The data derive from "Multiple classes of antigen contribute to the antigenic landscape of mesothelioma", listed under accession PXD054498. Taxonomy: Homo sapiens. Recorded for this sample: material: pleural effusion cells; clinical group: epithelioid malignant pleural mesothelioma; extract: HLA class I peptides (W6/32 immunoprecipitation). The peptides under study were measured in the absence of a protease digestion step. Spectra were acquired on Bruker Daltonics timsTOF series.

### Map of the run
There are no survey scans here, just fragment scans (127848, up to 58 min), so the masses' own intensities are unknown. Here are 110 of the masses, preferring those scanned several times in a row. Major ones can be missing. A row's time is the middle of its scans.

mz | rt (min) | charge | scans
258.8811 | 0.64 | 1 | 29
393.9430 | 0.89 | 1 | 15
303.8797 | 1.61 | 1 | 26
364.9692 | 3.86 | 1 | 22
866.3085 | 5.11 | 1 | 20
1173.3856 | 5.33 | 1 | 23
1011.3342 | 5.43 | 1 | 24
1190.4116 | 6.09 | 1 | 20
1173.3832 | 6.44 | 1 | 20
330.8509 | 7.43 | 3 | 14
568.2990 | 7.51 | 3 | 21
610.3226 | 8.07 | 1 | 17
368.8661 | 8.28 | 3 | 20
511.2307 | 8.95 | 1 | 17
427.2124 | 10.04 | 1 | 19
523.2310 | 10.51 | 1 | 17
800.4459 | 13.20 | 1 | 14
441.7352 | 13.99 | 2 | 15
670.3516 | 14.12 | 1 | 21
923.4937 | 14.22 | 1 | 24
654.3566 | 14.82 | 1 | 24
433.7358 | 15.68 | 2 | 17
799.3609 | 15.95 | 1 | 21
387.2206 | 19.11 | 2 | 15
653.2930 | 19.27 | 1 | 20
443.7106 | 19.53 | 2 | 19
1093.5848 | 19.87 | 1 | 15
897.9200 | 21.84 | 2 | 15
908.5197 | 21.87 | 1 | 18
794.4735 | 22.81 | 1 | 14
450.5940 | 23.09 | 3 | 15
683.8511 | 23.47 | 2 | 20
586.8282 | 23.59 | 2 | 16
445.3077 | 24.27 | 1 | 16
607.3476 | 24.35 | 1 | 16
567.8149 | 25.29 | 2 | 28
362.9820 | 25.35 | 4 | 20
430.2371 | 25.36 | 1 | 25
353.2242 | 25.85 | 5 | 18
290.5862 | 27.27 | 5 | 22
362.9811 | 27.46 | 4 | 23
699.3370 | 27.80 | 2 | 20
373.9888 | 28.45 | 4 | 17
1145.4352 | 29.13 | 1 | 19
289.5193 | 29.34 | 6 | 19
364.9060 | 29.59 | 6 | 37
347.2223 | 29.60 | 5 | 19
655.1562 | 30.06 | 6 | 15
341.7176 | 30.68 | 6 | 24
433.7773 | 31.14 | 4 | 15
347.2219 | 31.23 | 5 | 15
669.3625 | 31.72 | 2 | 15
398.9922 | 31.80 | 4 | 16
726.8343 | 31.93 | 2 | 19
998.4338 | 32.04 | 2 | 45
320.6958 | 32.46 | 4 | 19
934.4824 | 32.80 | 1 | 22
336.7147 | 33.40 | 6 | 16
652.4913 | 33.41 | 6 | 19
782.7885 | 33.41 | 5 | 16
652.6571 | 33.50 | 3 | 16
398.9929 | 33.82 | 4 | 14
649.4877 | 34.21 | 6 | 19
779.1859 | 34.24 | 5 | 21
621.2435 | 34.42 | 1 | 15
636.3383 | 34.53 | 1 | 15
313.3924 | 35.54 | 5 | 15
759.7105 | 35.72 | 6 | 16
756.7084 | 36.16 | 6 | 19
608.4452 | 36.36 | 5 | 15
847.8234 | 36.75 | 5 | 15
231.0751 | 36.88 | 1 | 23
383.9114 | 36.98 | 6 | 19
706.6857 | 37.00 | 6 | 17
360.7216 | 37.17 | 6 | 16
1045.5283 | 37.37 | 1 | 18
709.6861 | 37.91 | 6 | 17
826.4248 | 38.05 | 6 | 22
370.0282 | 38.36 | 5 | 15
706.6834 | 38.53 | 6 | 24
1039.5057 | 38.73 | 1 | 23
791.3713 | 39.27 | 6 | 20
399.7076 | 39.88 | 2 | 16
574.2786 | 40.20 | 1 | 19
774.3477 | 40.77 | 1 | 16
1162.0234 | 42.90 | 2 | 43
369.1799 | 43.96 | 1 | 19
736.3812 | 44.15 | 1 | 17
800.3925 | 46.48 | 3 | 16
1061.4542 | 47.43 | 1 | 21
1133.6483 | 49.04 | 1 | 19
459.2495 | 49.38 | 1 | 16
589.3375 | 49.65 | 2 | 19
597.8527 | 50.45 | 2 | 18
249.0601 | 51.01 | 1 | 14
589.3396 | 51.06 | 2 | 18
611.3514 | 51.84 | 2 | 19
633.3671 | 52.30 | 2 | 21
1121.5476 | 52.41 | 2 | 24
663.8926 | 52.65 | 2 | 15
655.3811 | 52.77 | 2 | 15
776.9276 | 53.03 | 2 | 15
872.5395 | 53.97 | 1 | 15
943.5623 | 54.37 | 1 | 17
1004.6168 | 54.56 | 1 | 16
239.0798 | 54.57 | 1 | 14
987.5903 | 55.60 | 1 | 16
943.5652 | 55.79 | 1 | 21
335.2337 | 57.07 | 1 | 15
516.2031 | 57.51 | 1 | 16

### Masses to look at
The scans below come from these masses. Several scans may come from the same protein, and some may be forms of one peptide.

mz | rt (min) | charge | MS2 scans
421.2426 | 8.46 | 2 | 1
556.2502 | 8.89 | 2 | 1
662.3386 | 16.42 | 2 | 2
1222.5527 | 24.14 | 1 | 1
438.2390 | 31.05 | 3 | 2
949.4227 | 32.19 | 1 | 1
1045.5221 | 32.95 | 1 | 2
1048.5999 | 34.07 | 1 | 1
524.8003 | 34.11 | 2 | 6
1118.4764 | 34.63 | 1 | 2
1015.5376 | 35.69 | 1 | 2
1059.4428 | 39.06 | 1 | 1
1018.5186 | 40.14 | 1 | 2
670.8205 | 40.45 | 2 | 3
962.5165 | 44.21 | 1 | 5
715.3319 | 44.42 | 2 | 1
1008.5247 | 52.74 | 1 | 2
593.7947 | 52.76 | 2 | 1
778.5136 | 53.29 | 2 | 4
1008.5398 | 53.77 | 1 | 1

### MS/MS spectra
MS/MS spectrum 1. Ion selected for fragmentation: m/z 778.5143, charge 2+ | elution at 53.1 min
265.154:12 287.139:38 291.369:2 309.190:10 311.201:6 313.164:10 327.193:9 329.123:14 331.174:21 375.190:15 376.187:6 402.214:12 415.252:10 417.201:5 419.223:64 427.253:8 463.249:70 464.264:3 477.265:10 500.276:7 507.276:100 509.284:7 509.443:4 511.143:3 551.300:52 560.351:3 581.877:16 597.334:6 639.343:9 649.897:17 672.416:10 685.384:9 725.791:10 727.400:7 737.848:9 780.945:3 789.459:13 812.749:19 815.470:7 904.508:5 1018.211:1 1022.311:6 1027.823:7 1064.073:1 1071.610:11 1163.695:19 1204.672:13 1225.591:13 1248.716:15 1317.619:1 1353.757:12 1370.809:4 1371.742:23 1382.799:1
Putative peptide: unidentified

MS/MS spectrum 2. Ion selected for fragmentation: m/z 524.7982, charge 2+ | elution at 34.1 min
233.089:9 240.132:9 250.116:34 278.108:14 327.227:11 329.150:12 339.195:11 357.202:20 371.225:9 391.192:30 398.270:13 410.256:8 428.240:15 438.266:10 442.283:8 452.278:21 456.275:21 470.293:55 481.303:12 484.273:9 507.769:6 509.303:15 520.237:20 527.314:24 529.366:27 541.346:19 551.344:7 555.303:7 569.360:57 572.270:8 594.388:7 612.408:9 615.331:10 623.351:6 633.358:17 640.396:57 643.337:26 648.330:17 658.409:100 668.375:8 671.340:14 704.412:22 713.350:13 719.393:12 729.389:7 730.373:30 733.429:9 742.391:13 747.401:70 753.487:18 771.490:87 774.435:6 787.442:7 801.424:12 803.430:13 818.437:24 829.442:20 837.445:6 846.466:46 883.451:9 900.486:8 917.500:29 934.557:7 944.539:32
Putative peptide: NYIEKVVAI - 99%
Protein: Abl interactor 1 (ABI1, Q8IZP0)
Ions assigned: a2 = 250.116 | b2 = 278.108 | internal IEK = 371.225 | b3 = 391.192 | internal KVVA = 398.270 | internal EKVV = 456.275 | internal IEKV = 470.293 | b4 = 520.237 | y5 = 529.366 | y6-H2O = 640.396 | b5 = 648.330 | y6 = 658.409 | a6 = 719.393 | b6-H2O = 729.389 | b6-NH3 = 730.373 | b6 = 747.401 | y7-H2O = 753.487 | y7 = 771.490 | b7-NH3 = 829.442 | b7 = 846.466 | b8-NH3 = 900.486 | b8 = 917.500 | y8 = 934.557

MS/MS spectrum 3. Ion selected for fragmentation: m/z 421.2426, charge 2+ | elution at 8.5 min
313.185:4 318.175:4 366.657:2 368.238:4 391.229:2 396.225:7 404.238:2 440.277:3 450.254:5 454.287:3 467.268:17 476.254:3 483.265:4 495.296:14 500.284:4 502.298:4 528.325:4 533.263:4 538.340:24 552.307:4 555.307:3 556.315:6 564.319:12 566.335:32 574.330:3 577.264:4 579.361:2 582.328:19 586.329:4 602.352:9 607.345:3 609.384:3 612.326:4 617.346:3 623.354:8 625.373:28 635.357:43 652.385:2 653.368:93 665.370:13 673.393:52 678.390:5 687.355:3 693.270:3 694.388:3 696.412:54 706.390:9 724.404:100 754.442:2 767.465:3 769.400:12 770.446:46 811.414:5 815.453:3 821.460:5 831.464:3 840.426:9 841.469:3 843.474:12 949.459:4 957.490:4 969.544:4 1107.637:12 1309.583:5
Putative peptide: APARAVSAV - 99%
Protein: AP-3 complex subunit sigma-1 (AP3S1, Q92572) (or a close relative)
Ions assigned: internal PARA = 396.225 | b5 = 467.268 | internal PARAV = 495.296 | a6 = 538.340 | b6 = 566.335 | internal PARAVS = 582.328 | y6 = 602.352 | a7 = 625.373 | b7-H2O = 635.357 | b7 = 653.368 | y7 = 673.393 | a8 = 696.412 | b8-H2O = 706.390 | b8 = 724.404 | y8 = 770.446

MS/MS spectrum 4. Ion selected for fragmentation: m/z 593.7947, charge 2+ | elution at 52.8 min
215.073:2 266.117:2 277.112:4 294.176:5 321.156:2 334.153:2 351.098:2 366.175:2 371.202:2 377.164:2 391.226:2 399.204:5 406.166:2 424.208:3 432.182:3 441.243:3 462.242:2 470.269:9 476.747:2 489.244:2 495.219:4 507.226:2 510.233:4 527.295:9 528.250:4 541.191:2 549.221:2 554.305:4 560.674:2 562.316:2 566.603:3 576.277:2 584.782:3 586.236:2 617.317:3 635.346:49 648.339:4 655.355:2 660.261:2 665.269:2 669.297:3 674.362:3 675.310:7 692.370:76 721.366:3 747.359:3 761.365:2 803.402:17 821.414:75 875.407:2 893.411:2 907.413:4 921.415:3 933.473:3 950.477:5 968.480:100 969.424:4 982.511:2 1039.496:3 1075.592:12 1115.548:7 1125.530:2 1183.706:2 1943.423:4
Putative peptide: AFFEGPPFKF - 99%
Protein: WD repeat-containing protein 1 (WDR1, O75083)
Ions assigned: internal FE = 277.112 | y2 = 294.176 | b3 = 366.175 | internal GPPF = 399.204 | y3 = 441.243 | internal PPFK = 470.269 | b4 = 495.219 | precursor-H2O^2 = 584.782 | y5 = 635.346 | y6 = 692.370 | y7-H2O = 803.402 | y7 = 821.414 | b8-H2O = 875.407 | b8 = 893.411 | y8-H2O = 950.477 | y8 = 968.480 | y9 = 1115.548

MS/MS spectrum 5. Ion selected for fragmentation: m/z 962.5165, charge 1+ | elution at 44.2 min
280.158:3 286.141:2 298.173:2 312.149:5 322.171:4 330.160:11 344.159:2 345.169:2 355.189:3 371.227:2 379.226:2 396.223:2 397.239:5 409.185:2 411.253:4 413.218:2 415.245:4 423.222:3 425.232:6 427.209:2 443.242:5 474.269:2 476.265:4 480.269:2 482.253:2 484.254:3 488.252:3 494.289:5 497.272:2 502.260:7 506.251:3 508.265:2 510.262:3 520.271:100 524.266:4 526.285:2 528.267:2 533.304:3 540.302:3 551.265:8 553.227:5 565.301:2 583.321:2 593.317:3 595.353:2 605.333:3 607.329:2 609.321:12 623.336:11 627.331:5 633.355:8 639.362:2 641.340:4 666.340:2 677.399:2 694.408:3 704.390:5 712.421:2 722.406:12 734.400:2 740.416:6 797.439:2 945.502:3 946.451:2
Putative peptide: VETLPTVGF - 99%
Protein: ADP-ribosylation factor-like protein 11 (ARL11, Q969Q4)
Ions assigned: internal PTV-H2O = 280.158 | internal PTV = 298.173 | y3 = 322.171 | b3 = 330.160 | internal PTVG = 355.189 | internal LPTV = 411.253 | a4 = 415.245 | y4 = 423.222 | b4-H2O = 425.232 | b4 = 443.242 | y5-H2O = 502.260 | y5 = 520.271 | b5 = 540.302 | b6-H2O = 623.336 | y6 = 633.355 | b6 = 641.340 | a7 = 712.421 | b7-H2O = 722.406 | y7 = 734.400 | b7 = 740.416 | b8 = 797.439 | precursor-NH3 = 945.502

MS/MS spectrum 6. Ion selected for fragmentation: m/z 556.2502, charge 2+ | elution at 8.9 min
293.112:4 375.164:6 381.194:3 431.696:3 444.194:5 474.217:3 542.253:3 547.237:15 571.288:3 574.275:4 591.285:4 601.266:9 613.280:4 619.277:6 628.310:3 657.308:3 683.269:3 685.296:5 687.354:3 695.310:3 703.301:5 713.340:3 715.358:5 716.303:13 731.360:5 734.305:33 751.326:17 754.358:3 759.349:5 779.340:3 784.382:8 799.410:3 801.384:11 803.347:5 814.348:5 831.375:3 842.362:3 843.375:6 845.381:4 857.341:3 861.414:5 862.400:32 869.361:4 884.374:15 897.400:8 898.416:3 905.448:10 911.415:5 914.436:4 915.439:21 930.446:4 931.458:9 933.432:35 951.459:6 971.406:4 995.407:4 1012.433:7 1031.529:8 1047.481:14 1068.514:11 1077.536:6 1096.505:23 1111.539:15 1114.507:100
Putative peptide: VQKMDQAEY - 85%
Protein: ATP-dependent RNA helicase DHX58 (DHX58, Q96C10)
Ions assigned: y2-H2O = 293.112 | precursor-H2O^2 = 547.237 | b6-NH3 = 713.340 | b7-NH3 = 784.382 | b7 = 801.384 | y7 = 884.374 | b8 = 930.446 | y8-NH3 = 995.407 | y8 = 1012.433

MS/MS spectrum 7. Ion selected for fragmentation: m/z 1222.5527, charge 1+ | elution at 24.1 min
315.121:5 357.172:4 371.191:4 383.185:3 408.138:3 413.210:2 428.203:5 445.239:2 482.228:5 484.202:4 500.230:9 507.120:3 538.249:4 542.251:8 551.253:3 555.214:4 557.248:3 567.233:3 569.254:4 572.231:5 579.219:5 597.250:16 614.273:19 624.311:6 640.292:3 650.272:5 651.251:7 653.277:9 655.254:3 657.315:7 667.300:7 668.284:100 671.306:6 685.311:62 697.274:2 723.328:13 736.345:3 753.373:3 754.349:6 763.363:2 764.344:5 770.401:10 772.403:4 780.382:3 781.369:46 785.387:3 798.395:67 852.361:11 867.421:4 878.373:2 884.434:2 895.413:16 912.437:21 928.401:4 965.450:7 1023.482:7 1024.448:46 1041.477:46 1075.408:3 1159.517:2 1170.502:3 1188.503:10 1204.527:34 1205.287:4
Putative peptide: QEIENAINEY - 99%
Protein: FERM domain-containing protein 4B (FRMD4B, Q9Y2L6)
Ions assigned: internal IEN = 357.172 | b3 = 371.191 | internal NAIN = 413.210 | b4 = 500.230 | y4 = 538.249 | b5-NH3 = 597.250 | b5 = 614.273 | a6 = 657.315 | b6-H2O = 667.300 | b6-NH3 = 668.284 | b6 = 685.311 | y6 = 723.328 | a7 = 770.401 | b7-H2O = 780.382 | b7-NH3 = 781.369 | b7 = 798.395 | y7 = 852.361 | a8 = 884.434 | b8-NH3 = 895.413 | b8 = 912.437 | y8 = 965.450 | b9-NH3 = 1024.448 | b9 = 1041.477 | precursor-H2O = 1204.527

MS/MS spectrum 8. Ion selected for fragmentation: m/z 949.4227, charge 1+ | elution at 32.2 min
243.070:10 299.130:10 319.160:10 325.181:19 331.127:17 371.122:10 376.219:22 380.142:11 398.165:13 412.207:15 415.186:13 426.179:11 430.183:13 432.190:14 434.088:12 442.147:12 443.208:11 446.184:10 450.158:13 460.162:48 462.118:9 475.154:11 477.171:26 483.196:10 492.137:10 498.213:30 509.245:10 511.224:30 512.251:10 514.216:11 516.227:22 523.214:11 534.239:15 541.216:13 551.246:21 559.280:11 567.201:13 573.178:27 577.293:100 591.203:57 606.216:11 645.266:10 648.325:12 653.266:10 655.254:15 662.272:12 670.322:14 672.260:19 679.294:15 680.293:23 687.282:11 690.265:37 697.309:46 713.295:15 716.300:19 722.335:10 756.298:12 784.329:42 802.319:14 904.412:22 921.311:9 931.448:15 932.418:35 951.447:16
Putative peptide: GEDAPNLSF - 99%
Protein: Serologically defined colon cancer antigen 8 (SDCCAG8, Q86SQ7)
Ions assigned: internal DAPN = 398.165 | y5-H2O = 559.280 | b6-NH3 = 567.201 | y5 = 577.293 | y6 = 648.325 | b7-H2O = 679.294 | b7-NH3 = 680.293 | b7 = 697.309 | b8 = 784.329 | precursor-H2O = 931.448 | precursor-NH3 = 932.418

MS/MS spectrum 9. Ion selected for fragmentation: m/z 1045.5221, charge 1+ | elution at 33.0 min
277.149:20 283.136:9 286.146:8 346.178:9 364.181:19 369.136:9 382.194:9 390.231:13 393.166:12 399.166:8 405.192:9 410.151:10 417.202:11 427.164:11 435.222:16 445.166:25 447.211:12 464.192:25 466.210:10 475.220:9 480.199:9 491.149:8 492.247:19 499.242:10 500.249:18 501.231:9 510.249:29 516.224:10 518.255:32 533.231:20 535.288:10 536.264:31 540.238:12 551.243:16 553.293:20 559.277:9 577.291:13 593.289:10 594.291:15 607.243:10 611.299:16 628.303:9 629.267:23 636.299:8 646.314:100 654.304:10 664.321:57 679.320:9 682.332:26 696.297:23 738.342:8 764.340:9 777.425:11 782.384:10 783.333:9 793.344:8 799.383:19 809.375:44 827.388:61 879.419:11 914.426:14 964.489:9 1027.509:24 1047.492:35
Putative peptide: SYIATQYSL - 99%
Protein: Delta(14)-sterol reductase LBR (LBR, Q14739)
Ions assigned: internal YI = 277.149 | b3 = 364.181 | y3 = 382.194 | internal TQY = 393.166 | b4-H2O = 417.202 | b4 = 435.222 | internal TQYS = 480.199 | y4-H2O = 492.247 | y4 = 510.249 | b5-H2O = 518.255 | b5 = 536.264 | y5-H2O = 593.289 | y5 = 611.299 | b6-H2O = 646.314 | b6 = 664.321 | y6 = 682.332 | a7 = 799.383 | b7-H2O = 809.375 | b7 = 827.388 | b8 = 914.426 | precursor-H2O = 1027.509

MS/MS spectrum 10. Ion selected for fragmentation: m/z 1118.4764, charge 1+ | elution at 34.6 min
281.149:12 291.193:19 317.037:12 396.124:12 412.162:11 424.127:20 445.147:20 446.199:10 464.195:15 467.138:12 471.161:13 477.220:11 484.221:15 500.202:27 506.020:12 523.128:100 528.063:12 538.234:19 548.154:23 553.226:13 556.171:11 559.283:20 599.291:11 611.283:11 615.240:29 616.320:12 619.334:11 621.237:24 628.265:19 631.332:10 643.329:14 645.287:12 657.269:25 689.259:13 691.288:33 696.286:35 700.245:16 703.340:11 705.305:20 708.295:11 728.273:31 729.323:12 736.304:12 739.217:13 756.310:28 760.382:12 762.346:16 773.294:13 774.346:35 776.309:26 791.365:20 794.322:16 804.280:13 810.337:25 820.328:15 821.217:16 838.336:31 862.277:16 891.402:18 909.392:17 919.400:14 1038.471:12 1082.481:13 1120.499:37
Putative peptide: FYYSGGYVY - 90%
Protein: FERM domain-containing protein 4B (FRMD4B, Q9Y2L6)
Ions assigned: y2 = 281.149 | a3 = 446.199 | y6 = 645.287 | b6-H2O = 657.269 | a7 = 810.337 | b7-H2O = 820.328 | b7 = 838.336 | b8-H2O = 919.400

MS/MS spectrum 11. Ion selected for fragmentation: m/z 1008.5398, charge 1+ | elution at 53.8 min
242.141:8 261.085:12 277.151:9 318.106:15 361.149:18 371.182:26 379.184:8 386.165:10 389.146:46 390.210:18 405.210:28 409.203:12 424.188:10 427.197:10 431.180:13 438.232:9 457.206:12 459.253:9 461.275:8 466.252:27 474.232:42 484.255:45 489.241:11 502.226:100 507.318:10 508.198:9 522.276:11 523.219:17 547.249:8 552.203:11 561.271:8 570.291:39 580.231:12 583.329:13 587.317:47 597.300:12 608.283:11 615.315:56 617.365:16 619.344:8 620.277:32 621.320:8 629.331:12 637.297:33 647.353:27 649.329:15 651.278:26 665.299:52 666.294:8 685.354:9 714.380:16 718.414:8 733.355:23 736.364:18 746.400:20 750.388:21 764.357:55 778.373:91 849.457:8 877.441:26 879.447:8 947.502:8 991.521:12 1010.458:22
Putative peptide: MEGAIIYVI - 99%
Protein: Abl interactor 1 (ABI1, Q8IZP0)
Ions assigned: b2 = 261.085 | b3 = 318.106 | a4 = 361.149 | b4 = 389.146 | internal AIIY = 461.275 | a5 = 474.232 | b5 = 502.226 | y4 = 507.318 | a6 = 587.317 | b6-H2O = 597.300 | b6 = 615.315 | a7 = 750.388 | b7 = 778.373 | a8 = 849.457 | b8 = 877.441 | precursor-NH3 = 991.521

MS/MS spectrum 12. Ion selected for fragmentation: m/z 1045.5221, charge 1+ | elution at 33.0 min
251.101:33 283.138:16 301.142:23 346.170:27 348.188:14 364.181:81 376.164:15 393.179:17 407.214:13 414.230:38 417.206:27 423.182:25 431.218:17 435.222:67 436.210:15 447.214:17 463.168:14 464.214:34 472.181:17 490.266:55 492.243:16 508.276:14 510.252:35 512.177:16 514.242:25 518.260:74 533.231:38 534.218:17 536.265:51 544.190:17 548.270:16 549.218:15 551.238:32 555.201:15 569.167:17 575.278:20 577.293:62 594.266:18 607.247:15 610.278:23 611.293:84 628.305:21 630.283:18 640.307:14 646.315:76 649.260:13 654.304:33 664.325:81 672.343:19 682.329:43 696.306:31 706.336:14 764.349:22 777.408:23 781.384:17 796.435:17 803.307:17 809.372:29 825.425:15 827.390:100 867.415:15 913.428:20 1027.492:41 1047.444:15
The same precursor as scan 9 and at about the same time. Recurring here: that scan's b3, b4, b5, b6, b7, y4, y5 and y6.
Putative peptide: SYIATQYSL - 99%
Protein: Delta(14)-sterol reductase LBR (LBR, Q14739)
Ions assigned: b2 = 251.101 | internal YIA = 348.188 | b3 = 364.181 | internal TQY = 393.179 | internal IATQ = 414.230 | b4-H2O = 417.206 | b4 = 435.222 | internal ATQY = 464.214 | y4-H2O = 492.243 | a5 = 508.276 | y4 = 510.252 | b5-H2O = 518.260 | b5 = 536.265 | y5-NH3 = 594.266 | y5 = 611.293 | b6-H2O = 646.315 | b6 = 664.325 | y6 = 682.329 | y7-H2O = 777.408 | b7-H2O = 809.372 | b7 = 827.390 | precursor-H2O = 1027.492

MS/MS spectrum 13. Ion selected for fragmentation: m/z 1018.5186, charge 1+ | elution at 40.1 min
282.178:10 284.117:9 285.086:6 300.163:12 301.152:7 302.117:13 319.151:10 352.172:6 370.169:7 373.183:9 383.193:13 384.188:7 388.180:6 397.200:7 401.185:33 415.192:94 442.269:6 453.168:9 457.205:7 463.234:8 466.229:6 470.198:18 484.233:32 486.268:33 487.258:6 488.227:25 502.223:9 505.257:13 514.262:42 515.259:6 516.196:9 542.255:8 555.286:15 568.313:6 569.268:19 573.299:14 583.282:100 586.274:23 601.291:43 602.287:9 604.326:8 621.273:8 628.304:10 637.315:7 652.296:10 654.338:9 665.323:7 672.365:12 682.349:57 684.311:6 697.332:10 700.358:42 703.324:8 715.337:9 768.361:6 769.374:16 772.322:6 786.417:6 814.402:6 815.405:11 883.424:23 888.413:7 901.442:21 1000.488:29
Putative peptide: IWDVSVNSV - 99%
Protein: WD repeat-containing protein 1 (WDR1, O75083)
Ions assigned: b2 = 300.163 | y3-H2O = 301.152 | y3 = 319.151 | internal SVNS = 388.180 | b3 = 415.192 | a4 = 486.268 | y5-NH3 = 488.227 | y5 = 505.257 | b4 = 514.262 | b4 isotope = 515.259 | a5 = 573.299 | b5-H2O = 583.282 | b5 = 601.291 | b5 isotope = 602.287 | y6 = 604.326 | a6 = 672.365 | b6-H2O = 682.349 | b6 = 700.358 | a7 = 786.417 | b7 = 814.402 | b8-H2O = 883.424 | y8-NH3 = 888.413 | b8 = 901.442 | precursor-H2O = 1000.488

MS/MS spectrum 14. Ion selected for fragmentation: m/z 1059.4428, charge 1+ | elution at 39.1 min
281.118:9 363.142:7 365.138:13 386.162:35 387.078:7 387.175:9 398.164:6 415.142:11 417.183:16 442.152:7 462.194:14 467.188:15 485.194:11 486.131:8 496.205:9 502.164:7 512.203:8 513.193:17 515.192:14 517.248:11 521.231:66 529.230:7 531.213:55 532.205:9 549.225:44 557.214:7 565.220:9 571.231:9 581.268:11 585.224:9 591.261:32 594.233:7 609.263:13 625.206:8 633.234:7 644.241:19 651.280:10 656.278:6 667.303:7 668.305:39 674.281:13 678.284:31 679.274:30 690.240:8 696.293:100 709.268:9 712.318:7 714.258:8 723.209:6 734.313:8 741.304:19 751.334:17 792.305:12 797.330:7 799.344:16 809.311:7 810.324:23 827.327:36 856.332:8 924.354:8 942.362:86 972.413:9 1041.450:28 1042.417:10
Putative peptide: SPNSYFMDV - 95%
Protein: Small ribosomal subunit protein eS27 (RPS27, P42677) (or a close relative)
Ions assigned: internal NSY = 365.138 | b4 = 386.162 | internal SYF = 398.164 | internal PNSY = 462.194 | internal NSYF = 512.203 | a5 = 521.231 | b5-H2O = 531.213 | b5-NH3 = 532.205 | b5 = 549.225 | internal PNSYF = 609.263 | y5-H2O = 656.278 | a6 = 668.305 | y5 = 674.281 | b6-H2O = 678.284 | b6-NH3 = 679.274 | b6 = 696.293 | a7 = 799.344 | b7-H2O = 809.311 | b7-NH3 = 810.324 | b7 = 827.327 | b8-H2O = 924.354 | b8 = 942.362 | y8 = 972.413 | precursor-H2O = 1041.450 | precursor-NH3 = 1042.417

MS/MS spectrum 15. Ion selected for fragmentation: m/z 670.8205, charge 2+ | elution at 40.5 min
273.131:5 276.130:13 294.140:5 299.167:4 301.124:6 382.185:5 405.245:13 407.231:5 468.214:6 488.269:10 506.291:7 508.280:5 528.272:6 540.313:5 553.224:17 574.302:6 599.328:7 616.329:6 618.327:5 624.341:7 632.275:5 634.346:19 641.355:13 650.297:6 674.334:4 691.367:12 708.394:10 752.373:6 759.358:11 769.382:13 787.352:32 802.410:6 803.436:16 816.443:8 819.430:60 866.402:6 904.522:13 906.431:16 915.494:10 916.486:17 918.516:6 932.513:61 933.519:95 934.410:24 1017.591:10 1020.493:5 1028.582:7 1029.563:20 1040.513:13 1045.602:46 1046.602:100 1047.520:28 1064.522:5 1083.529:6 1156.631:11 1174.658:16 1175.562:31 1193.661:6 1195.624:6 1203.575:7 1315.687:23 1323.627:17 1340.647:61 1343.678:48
Putative peptide: HYVYSHFLQF - 99%
Protein: Delta(14)-sterol reductase LBR (LBR, Q14739)
Ions assigned: a2 = 273.131 | y2-H2O = 276.130 | y2 = 294.140 | b2 = 301.124 | b3-H2O = 382.185 | y3 = 407.231 | b5-H2O = 632.275 | b5 = 650.297 | y5-NH3 = 674.334 | y5 = 691.367 | a6 = 759.358 | b6 = 787.352 | a7 = 906.431 | b7 = 934.410 | y8 = 1040.513 | b8 = 1047.520 | b9 = 1175.562 | y9 = 1203.575 | precursor = 1340.647
Probably co-isolated: KYITQGQLLQF, charge 2, m/z 669.87; its peaks: b3 = 405.245 | b4 = 506.291 | b5 = 634.346 | b7 = 819.430 | b8 = 932.513 | b9 = 1045.602

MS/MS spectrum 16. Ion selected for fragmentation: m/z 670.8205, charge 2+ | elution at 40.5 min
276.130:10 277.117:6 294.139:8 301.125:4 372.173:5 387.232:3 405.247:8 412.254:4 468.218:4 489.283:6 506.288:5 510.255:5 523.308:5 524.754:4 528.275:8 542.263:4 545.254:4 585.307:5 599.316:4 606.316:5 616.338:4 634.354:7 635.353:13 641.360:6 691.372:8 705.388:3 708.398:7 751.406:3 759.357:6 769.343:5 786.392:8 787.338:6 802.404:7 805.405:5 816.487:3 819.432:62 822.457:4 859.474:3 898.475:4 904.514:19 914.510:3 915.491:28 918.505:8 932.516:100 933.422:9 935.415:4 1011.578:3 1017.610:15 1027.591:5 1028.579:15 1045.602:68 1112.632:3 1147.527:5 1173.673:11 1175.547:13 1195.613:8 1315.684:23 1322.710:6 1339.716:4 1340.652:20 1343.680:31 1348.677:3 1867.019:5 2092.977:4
Same precursor as scan 15 and at about the same time. Recurring here: that scan's b2, b6, b9 and y2.
Putative peptide: HYVYSHFLQF - 90%
Protein: Delta(14)-sterol reductase LBR (LBR, Q14739)
Ions assigned: y2-H2O = 276.130 | y2-NH3 = 277.117 | y2 = 294.139 | b2 = 301.125 | a6 = 759.357 | b6-H2O = 769.343 | b6 = 787.338 | b9 = 1175.547
Probably co-isolated: KYITQGQLLQF, charge 2, m/z 669.87; its peaks: b3 = 405.247 | b4 = 506.288 | b5 = 634.354 | b6 = 691.372 | y6 = 705.388 | b7 = 819.432 | b8 = 932.516 | b9 = 1045.602

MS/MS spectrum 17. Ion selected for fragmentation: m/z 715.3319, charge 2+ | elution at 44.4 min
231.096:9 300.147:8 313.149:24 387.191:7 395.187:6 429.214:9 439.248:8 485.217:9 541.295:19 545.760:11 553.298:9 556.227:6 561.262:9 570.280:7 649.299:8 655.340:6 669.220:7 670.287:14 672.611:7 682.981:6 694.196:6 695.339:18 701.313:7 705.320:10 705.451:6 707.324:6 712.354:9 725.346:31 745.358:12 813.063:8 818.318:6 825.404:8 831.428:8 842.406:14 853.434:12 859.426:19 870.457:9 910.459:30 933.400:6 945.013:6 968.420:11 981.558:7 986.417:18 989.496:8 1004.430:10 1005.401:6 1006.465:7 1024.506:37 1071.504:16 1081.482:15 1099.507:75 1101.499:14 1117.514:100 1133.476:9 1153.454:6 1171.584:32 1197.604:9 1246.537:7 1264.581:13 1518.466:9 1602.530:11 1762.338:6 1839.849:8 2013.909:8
Putative peptide: EEFNGKPDSLFF - 99%
Protein: Anoctamin-6 (ANO6, Q4KMQ2)
Ions assigned: a2 = 231.096 | y2 = 313.149 | b6 = 705.320 | y6-H2O = 707.324 | y6 = 725.346 | y7 = 853.434 | y8 = 910.459 | b9-H2O = 986.417 | b9 = 1004.430 | y9 = 1024.506 | b10-H2O = 1099.507 | b10 = 1117.514 | y10 = 1171.584 | b11 = 1264.581

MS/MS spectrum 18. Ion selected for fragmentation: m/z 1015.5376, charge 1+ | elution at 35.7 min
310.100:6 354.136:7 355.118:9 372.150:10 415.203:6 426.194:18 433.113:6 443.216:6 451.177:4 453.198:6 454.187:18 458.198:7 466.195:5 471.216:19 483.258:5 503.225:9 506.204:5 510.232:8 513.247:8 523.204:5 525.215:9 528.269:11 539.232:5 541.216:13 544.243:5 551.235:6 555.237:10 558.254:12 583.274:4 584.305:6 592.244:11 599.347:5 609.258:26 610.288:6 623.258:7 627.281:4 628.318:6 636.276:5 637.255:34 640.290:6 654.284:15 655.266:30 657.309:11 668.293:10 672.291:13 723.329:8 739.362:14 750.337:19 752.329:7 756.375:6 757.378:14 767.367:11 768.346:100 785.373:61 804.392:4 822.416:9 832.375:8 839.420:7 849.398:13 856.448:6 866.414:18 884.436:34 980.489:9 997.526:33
Putative peptide: QENVSNLVI - 99%
Protein: Adenylyl cyclase-associated protein 1 (CAP1, Q01518)
Ions assigned: b3 = 372.150 | a4 = 443.216 | b4-NH3 = 454.187 | b4 = 471.216 | b5-NH3 = 541.216 | b5 = 558.254 | b6-H2O = 654.284 | b6-NH3 = 655.266 | b6 = 672.291 | a7 = 757.378 | b7-H2O = 767.367 | b7-NH3 = 768.346 | b7 = 785.373 | a8 = 856.448 | b8 = 884.436 | precursor-H2O = 997.526

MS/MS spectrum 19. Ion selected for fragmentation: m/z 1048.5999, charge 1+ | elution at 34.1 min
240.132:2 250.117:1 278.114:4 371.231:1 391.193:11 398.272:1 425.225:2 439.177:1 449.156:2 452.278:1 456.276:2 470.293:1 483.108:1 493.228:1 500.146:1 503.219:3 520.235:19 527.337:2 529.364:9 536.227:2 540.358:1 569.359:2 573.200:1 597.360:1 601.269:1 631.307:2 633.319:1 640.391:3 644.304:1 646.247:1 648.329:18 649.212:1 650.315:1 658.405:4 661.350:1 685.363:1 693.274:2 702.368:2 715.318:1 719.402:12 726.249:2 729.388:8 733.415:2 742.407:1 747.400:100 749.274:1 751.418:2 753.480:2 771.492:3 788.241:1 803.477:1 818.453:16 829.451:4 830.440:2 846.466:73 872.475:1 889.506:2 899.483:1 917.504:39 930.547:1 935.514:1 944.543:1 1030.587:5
The same neutral mass as scan 2, in a different charge state and at about the same time. Recurring here: scan 2's b4, b5, b6, b7, b8, y5, y6 and y7.
Putative peptide: NYIEKVVAI - 99%
Protein: Abl interactor 1 (ABI1, Q8IZP0)
Ions assigned: a2 = 250.117 | b2 = 278.114 | internal IEK = 371.231 | b3 = 391.193 | internal KVVA = 398.272 | internal EKVV = 456.276 | internal IEKV = 470.293 | b4-NH3 = 503.219 | b4 = 520.235 | y5 = 529.364 | b5-NH3 = 631.307 | y6-H2O = 640.391 | b5 = 648.329 | y6 = 658.405 | a6 = 719.402 | b6-H2O = 729.388 | b6 = 747.400 | y7-H2O = 753.480 | y7 = 771.492 | b7-NH3 = 829.451 | b7 = 846.466 | a8 = 889.506 | b8-H2O = 899.483 | b8 = 917.504 | precursor-H2O = 1030.587

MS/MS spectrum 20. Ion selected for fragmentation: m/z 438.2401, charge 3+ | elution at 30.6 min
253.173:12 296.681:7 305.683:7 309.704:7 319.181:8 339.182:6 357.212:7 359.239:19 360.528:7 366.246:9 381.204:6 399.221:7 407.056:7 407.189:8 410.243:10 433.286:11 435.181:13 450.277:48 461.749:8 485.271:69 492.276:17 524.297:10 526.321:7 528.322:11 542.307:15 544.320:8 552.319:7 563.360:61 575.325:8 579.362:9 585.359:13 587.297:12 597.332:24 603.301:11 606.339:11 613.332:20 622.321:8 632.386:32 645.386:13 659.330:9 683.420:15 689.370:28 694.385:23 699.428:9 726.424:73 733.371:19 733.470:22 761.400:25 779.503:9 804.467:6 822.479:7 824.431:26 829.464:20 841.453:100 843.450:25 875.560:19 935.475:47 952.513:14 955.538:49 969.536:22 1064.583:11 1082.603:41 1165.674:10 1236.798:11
Putative peptide: TELKDYLKRF - 99%
Protein: Putative E3 ubiquitin-protein ligase UBR7 (UBR7, Q8N806)
Ions assigned: internal LKD = 357.212 | internal KDY = 407.189 | y3 = 450.277 | y7^2 = 485.271 | y4 = 563.360 | b5 = 587.297 | y9-H2O^2 = 597.332 | y9^2 = 606.339 | y5 = 726.424 | y6-NH3 = 824.431 | y6 = 841.453 | y7-NH3 = 952.513 | y7 = 969.536 | y8-H2O = 1064.583 | y8 = 1082.603

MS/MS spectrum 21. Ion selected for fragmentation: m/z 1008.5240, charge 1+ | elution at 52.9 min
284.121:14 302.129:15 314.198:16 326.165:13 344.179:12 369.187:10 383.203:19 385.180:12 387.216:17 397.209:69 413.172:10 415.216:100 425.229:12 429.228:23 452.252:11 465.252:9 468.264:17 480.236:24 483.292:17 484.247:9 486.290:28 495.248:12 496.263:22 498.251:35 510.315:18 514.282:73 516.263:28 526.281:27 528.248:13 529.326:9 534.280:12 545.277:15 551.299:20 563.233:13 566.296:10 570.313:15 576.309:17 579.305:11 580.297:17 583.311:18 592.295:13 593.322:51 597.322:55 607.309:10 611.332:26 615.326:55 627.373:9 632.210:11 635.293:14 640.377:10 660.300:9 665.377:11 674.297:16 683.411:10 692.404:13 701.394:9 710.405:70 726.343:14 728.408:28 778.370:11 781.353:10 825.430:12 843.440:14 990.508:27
Putative peptide: AETLVTLDF - 99%
Protein: Lethal(2) giant larvae protein homolog 1 (LLGL1, Q15334)
Ions assigned: b3 = 302.129 | internal ETL-H2O = 326.165 | internal ETL = 344.179 | a4 = 387.216 | b4-H2O = 397.209 | b4 = 415.216 | internal VTLD = 429.228 | a5 = 486.290 | y4 = 495.248 | b5-H2O = 496.263 | b5 = 514.282 | y5-H2O = 576.309 | b6-H2O = 597.322 | b6 = 615.326 | b7-H2O = 710.405 | b7 = 728.408 | b8-H2O = 825.430 | b8 = 843.440 | precursor-H2O = 990.508

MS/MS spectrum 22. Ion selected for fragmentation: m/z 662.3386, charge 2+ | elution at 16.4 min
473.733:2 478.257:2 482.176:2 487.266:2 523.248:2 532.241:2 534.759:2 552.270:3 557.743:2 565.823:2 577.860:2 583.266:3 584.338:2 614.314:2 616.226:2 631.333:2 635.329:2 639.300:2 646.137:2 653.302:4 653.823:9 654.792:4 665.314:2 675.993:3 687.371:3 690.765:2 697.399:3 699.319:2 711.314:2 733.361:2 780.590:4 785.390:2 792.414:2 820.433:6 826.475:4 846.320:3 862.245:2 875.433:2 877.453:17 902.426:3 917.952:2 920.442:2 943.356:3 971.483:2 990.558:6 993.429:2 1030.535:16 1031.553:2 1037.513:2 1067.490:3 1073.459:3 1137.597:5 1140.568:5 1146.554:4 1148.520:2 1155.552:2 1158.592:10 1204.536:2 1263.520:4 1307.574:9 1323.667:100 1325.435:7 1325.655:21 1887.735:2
Putative peptide: GEFLGNRQKQF - 99%
Protein: IQ motif and SEC7 domain-containing protein 1 (IQSEC1, Q6DN90) (or a close relative)
Ions assigned: y8-NH3^2 = 487.266 | precursor-NH3^2 = 653.823 | y6 = 820.433 | y7 = 877.453 | b8 = 902.426 | y8 = 990.558 | b9 = 1030.535 | b9 isotope = 1031.553 | y9 = 1137.597 | b10-H2O = 1140.568 | b10 = 1158.592 | precursor = 1323.667

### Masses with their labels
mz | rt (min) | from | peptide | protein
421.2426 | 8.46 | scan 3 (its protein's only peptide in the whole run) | APARAVSAV | AP3S1 (or a close relative) (rests on one peptide)
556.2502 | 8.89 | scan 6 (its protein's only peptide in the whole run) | VQKMDQAEY | DHX58 (rests on one peptide)
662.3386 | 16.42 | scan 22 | GEFLGNRQKQF | IQSEC1 (or a close relative)
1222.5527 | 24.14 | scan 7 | QEIENAINEY | FRMD4B
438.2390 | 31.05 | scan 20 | TELKDYLKRF | UBR7
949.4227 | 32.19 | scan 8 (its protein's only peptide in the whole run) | GEDAPNLSF | SDCCAG8 (rests on one peptide)
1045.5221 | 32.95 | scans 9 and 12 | SYIATQYSL | LBR
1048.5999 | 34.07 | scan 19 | NYIEKVVAI | ABI1
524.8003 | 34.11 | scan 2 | NYIEKVVAI | ABI1
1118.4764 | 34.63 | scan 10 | FYYSGGYVY | FRMD4B
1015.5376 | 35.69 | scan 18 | QENVSNLVI | CAP1
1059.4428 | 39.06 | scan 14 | SPNSYFMDV | RPS27 (or a close relative)
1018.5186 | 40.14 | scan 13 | IWDVSVNSV | WDR1
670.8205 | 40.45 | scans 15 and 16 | HYVYSHFLQF | LBR
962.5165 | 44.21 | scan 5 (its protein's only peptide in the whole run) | VETLPTVGF | ARL11 (rests on one peptide)
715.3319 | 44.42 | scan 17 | EEFNGKPDSLFF | ANO6
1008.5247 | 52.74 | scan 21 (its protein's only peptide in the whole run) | AETLVTLDF | LLGL1 (rests on one peptide)
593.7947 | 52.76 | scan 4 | AFFEGPPFKF | WDR1
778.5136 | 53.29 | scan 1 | unlabelled | -
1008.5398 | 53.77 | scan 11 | MEGAIIYVI | ABI1

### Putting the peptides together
- Scans 2, 11 and 19: 2 peptides of Abl interactor 1 (ABI1, Q8IZP0). These scans cover residues 446-454 and 468-476 of its 508 residues.
- Scans 4 and 13: 2 peptides of WD repeat-containing protein 1 (WDR1, O75083). These scans cover residues 172-181 and 260-268 of its 606 residues.
- Scans 7 and 10: 2 peptides of FERM domain-containing protein 4B (FRMD4B, Q9Y2L6). These scans cover residues 546-555 and 817-825 of its 1034 residues.
- Scans 9, 12, 15 and 16: 2 peptides of Delta(14)-sterol reductase LBR (LBR, Q14739). These scans cover residues 160-168 and 320-329 of its 615 residues.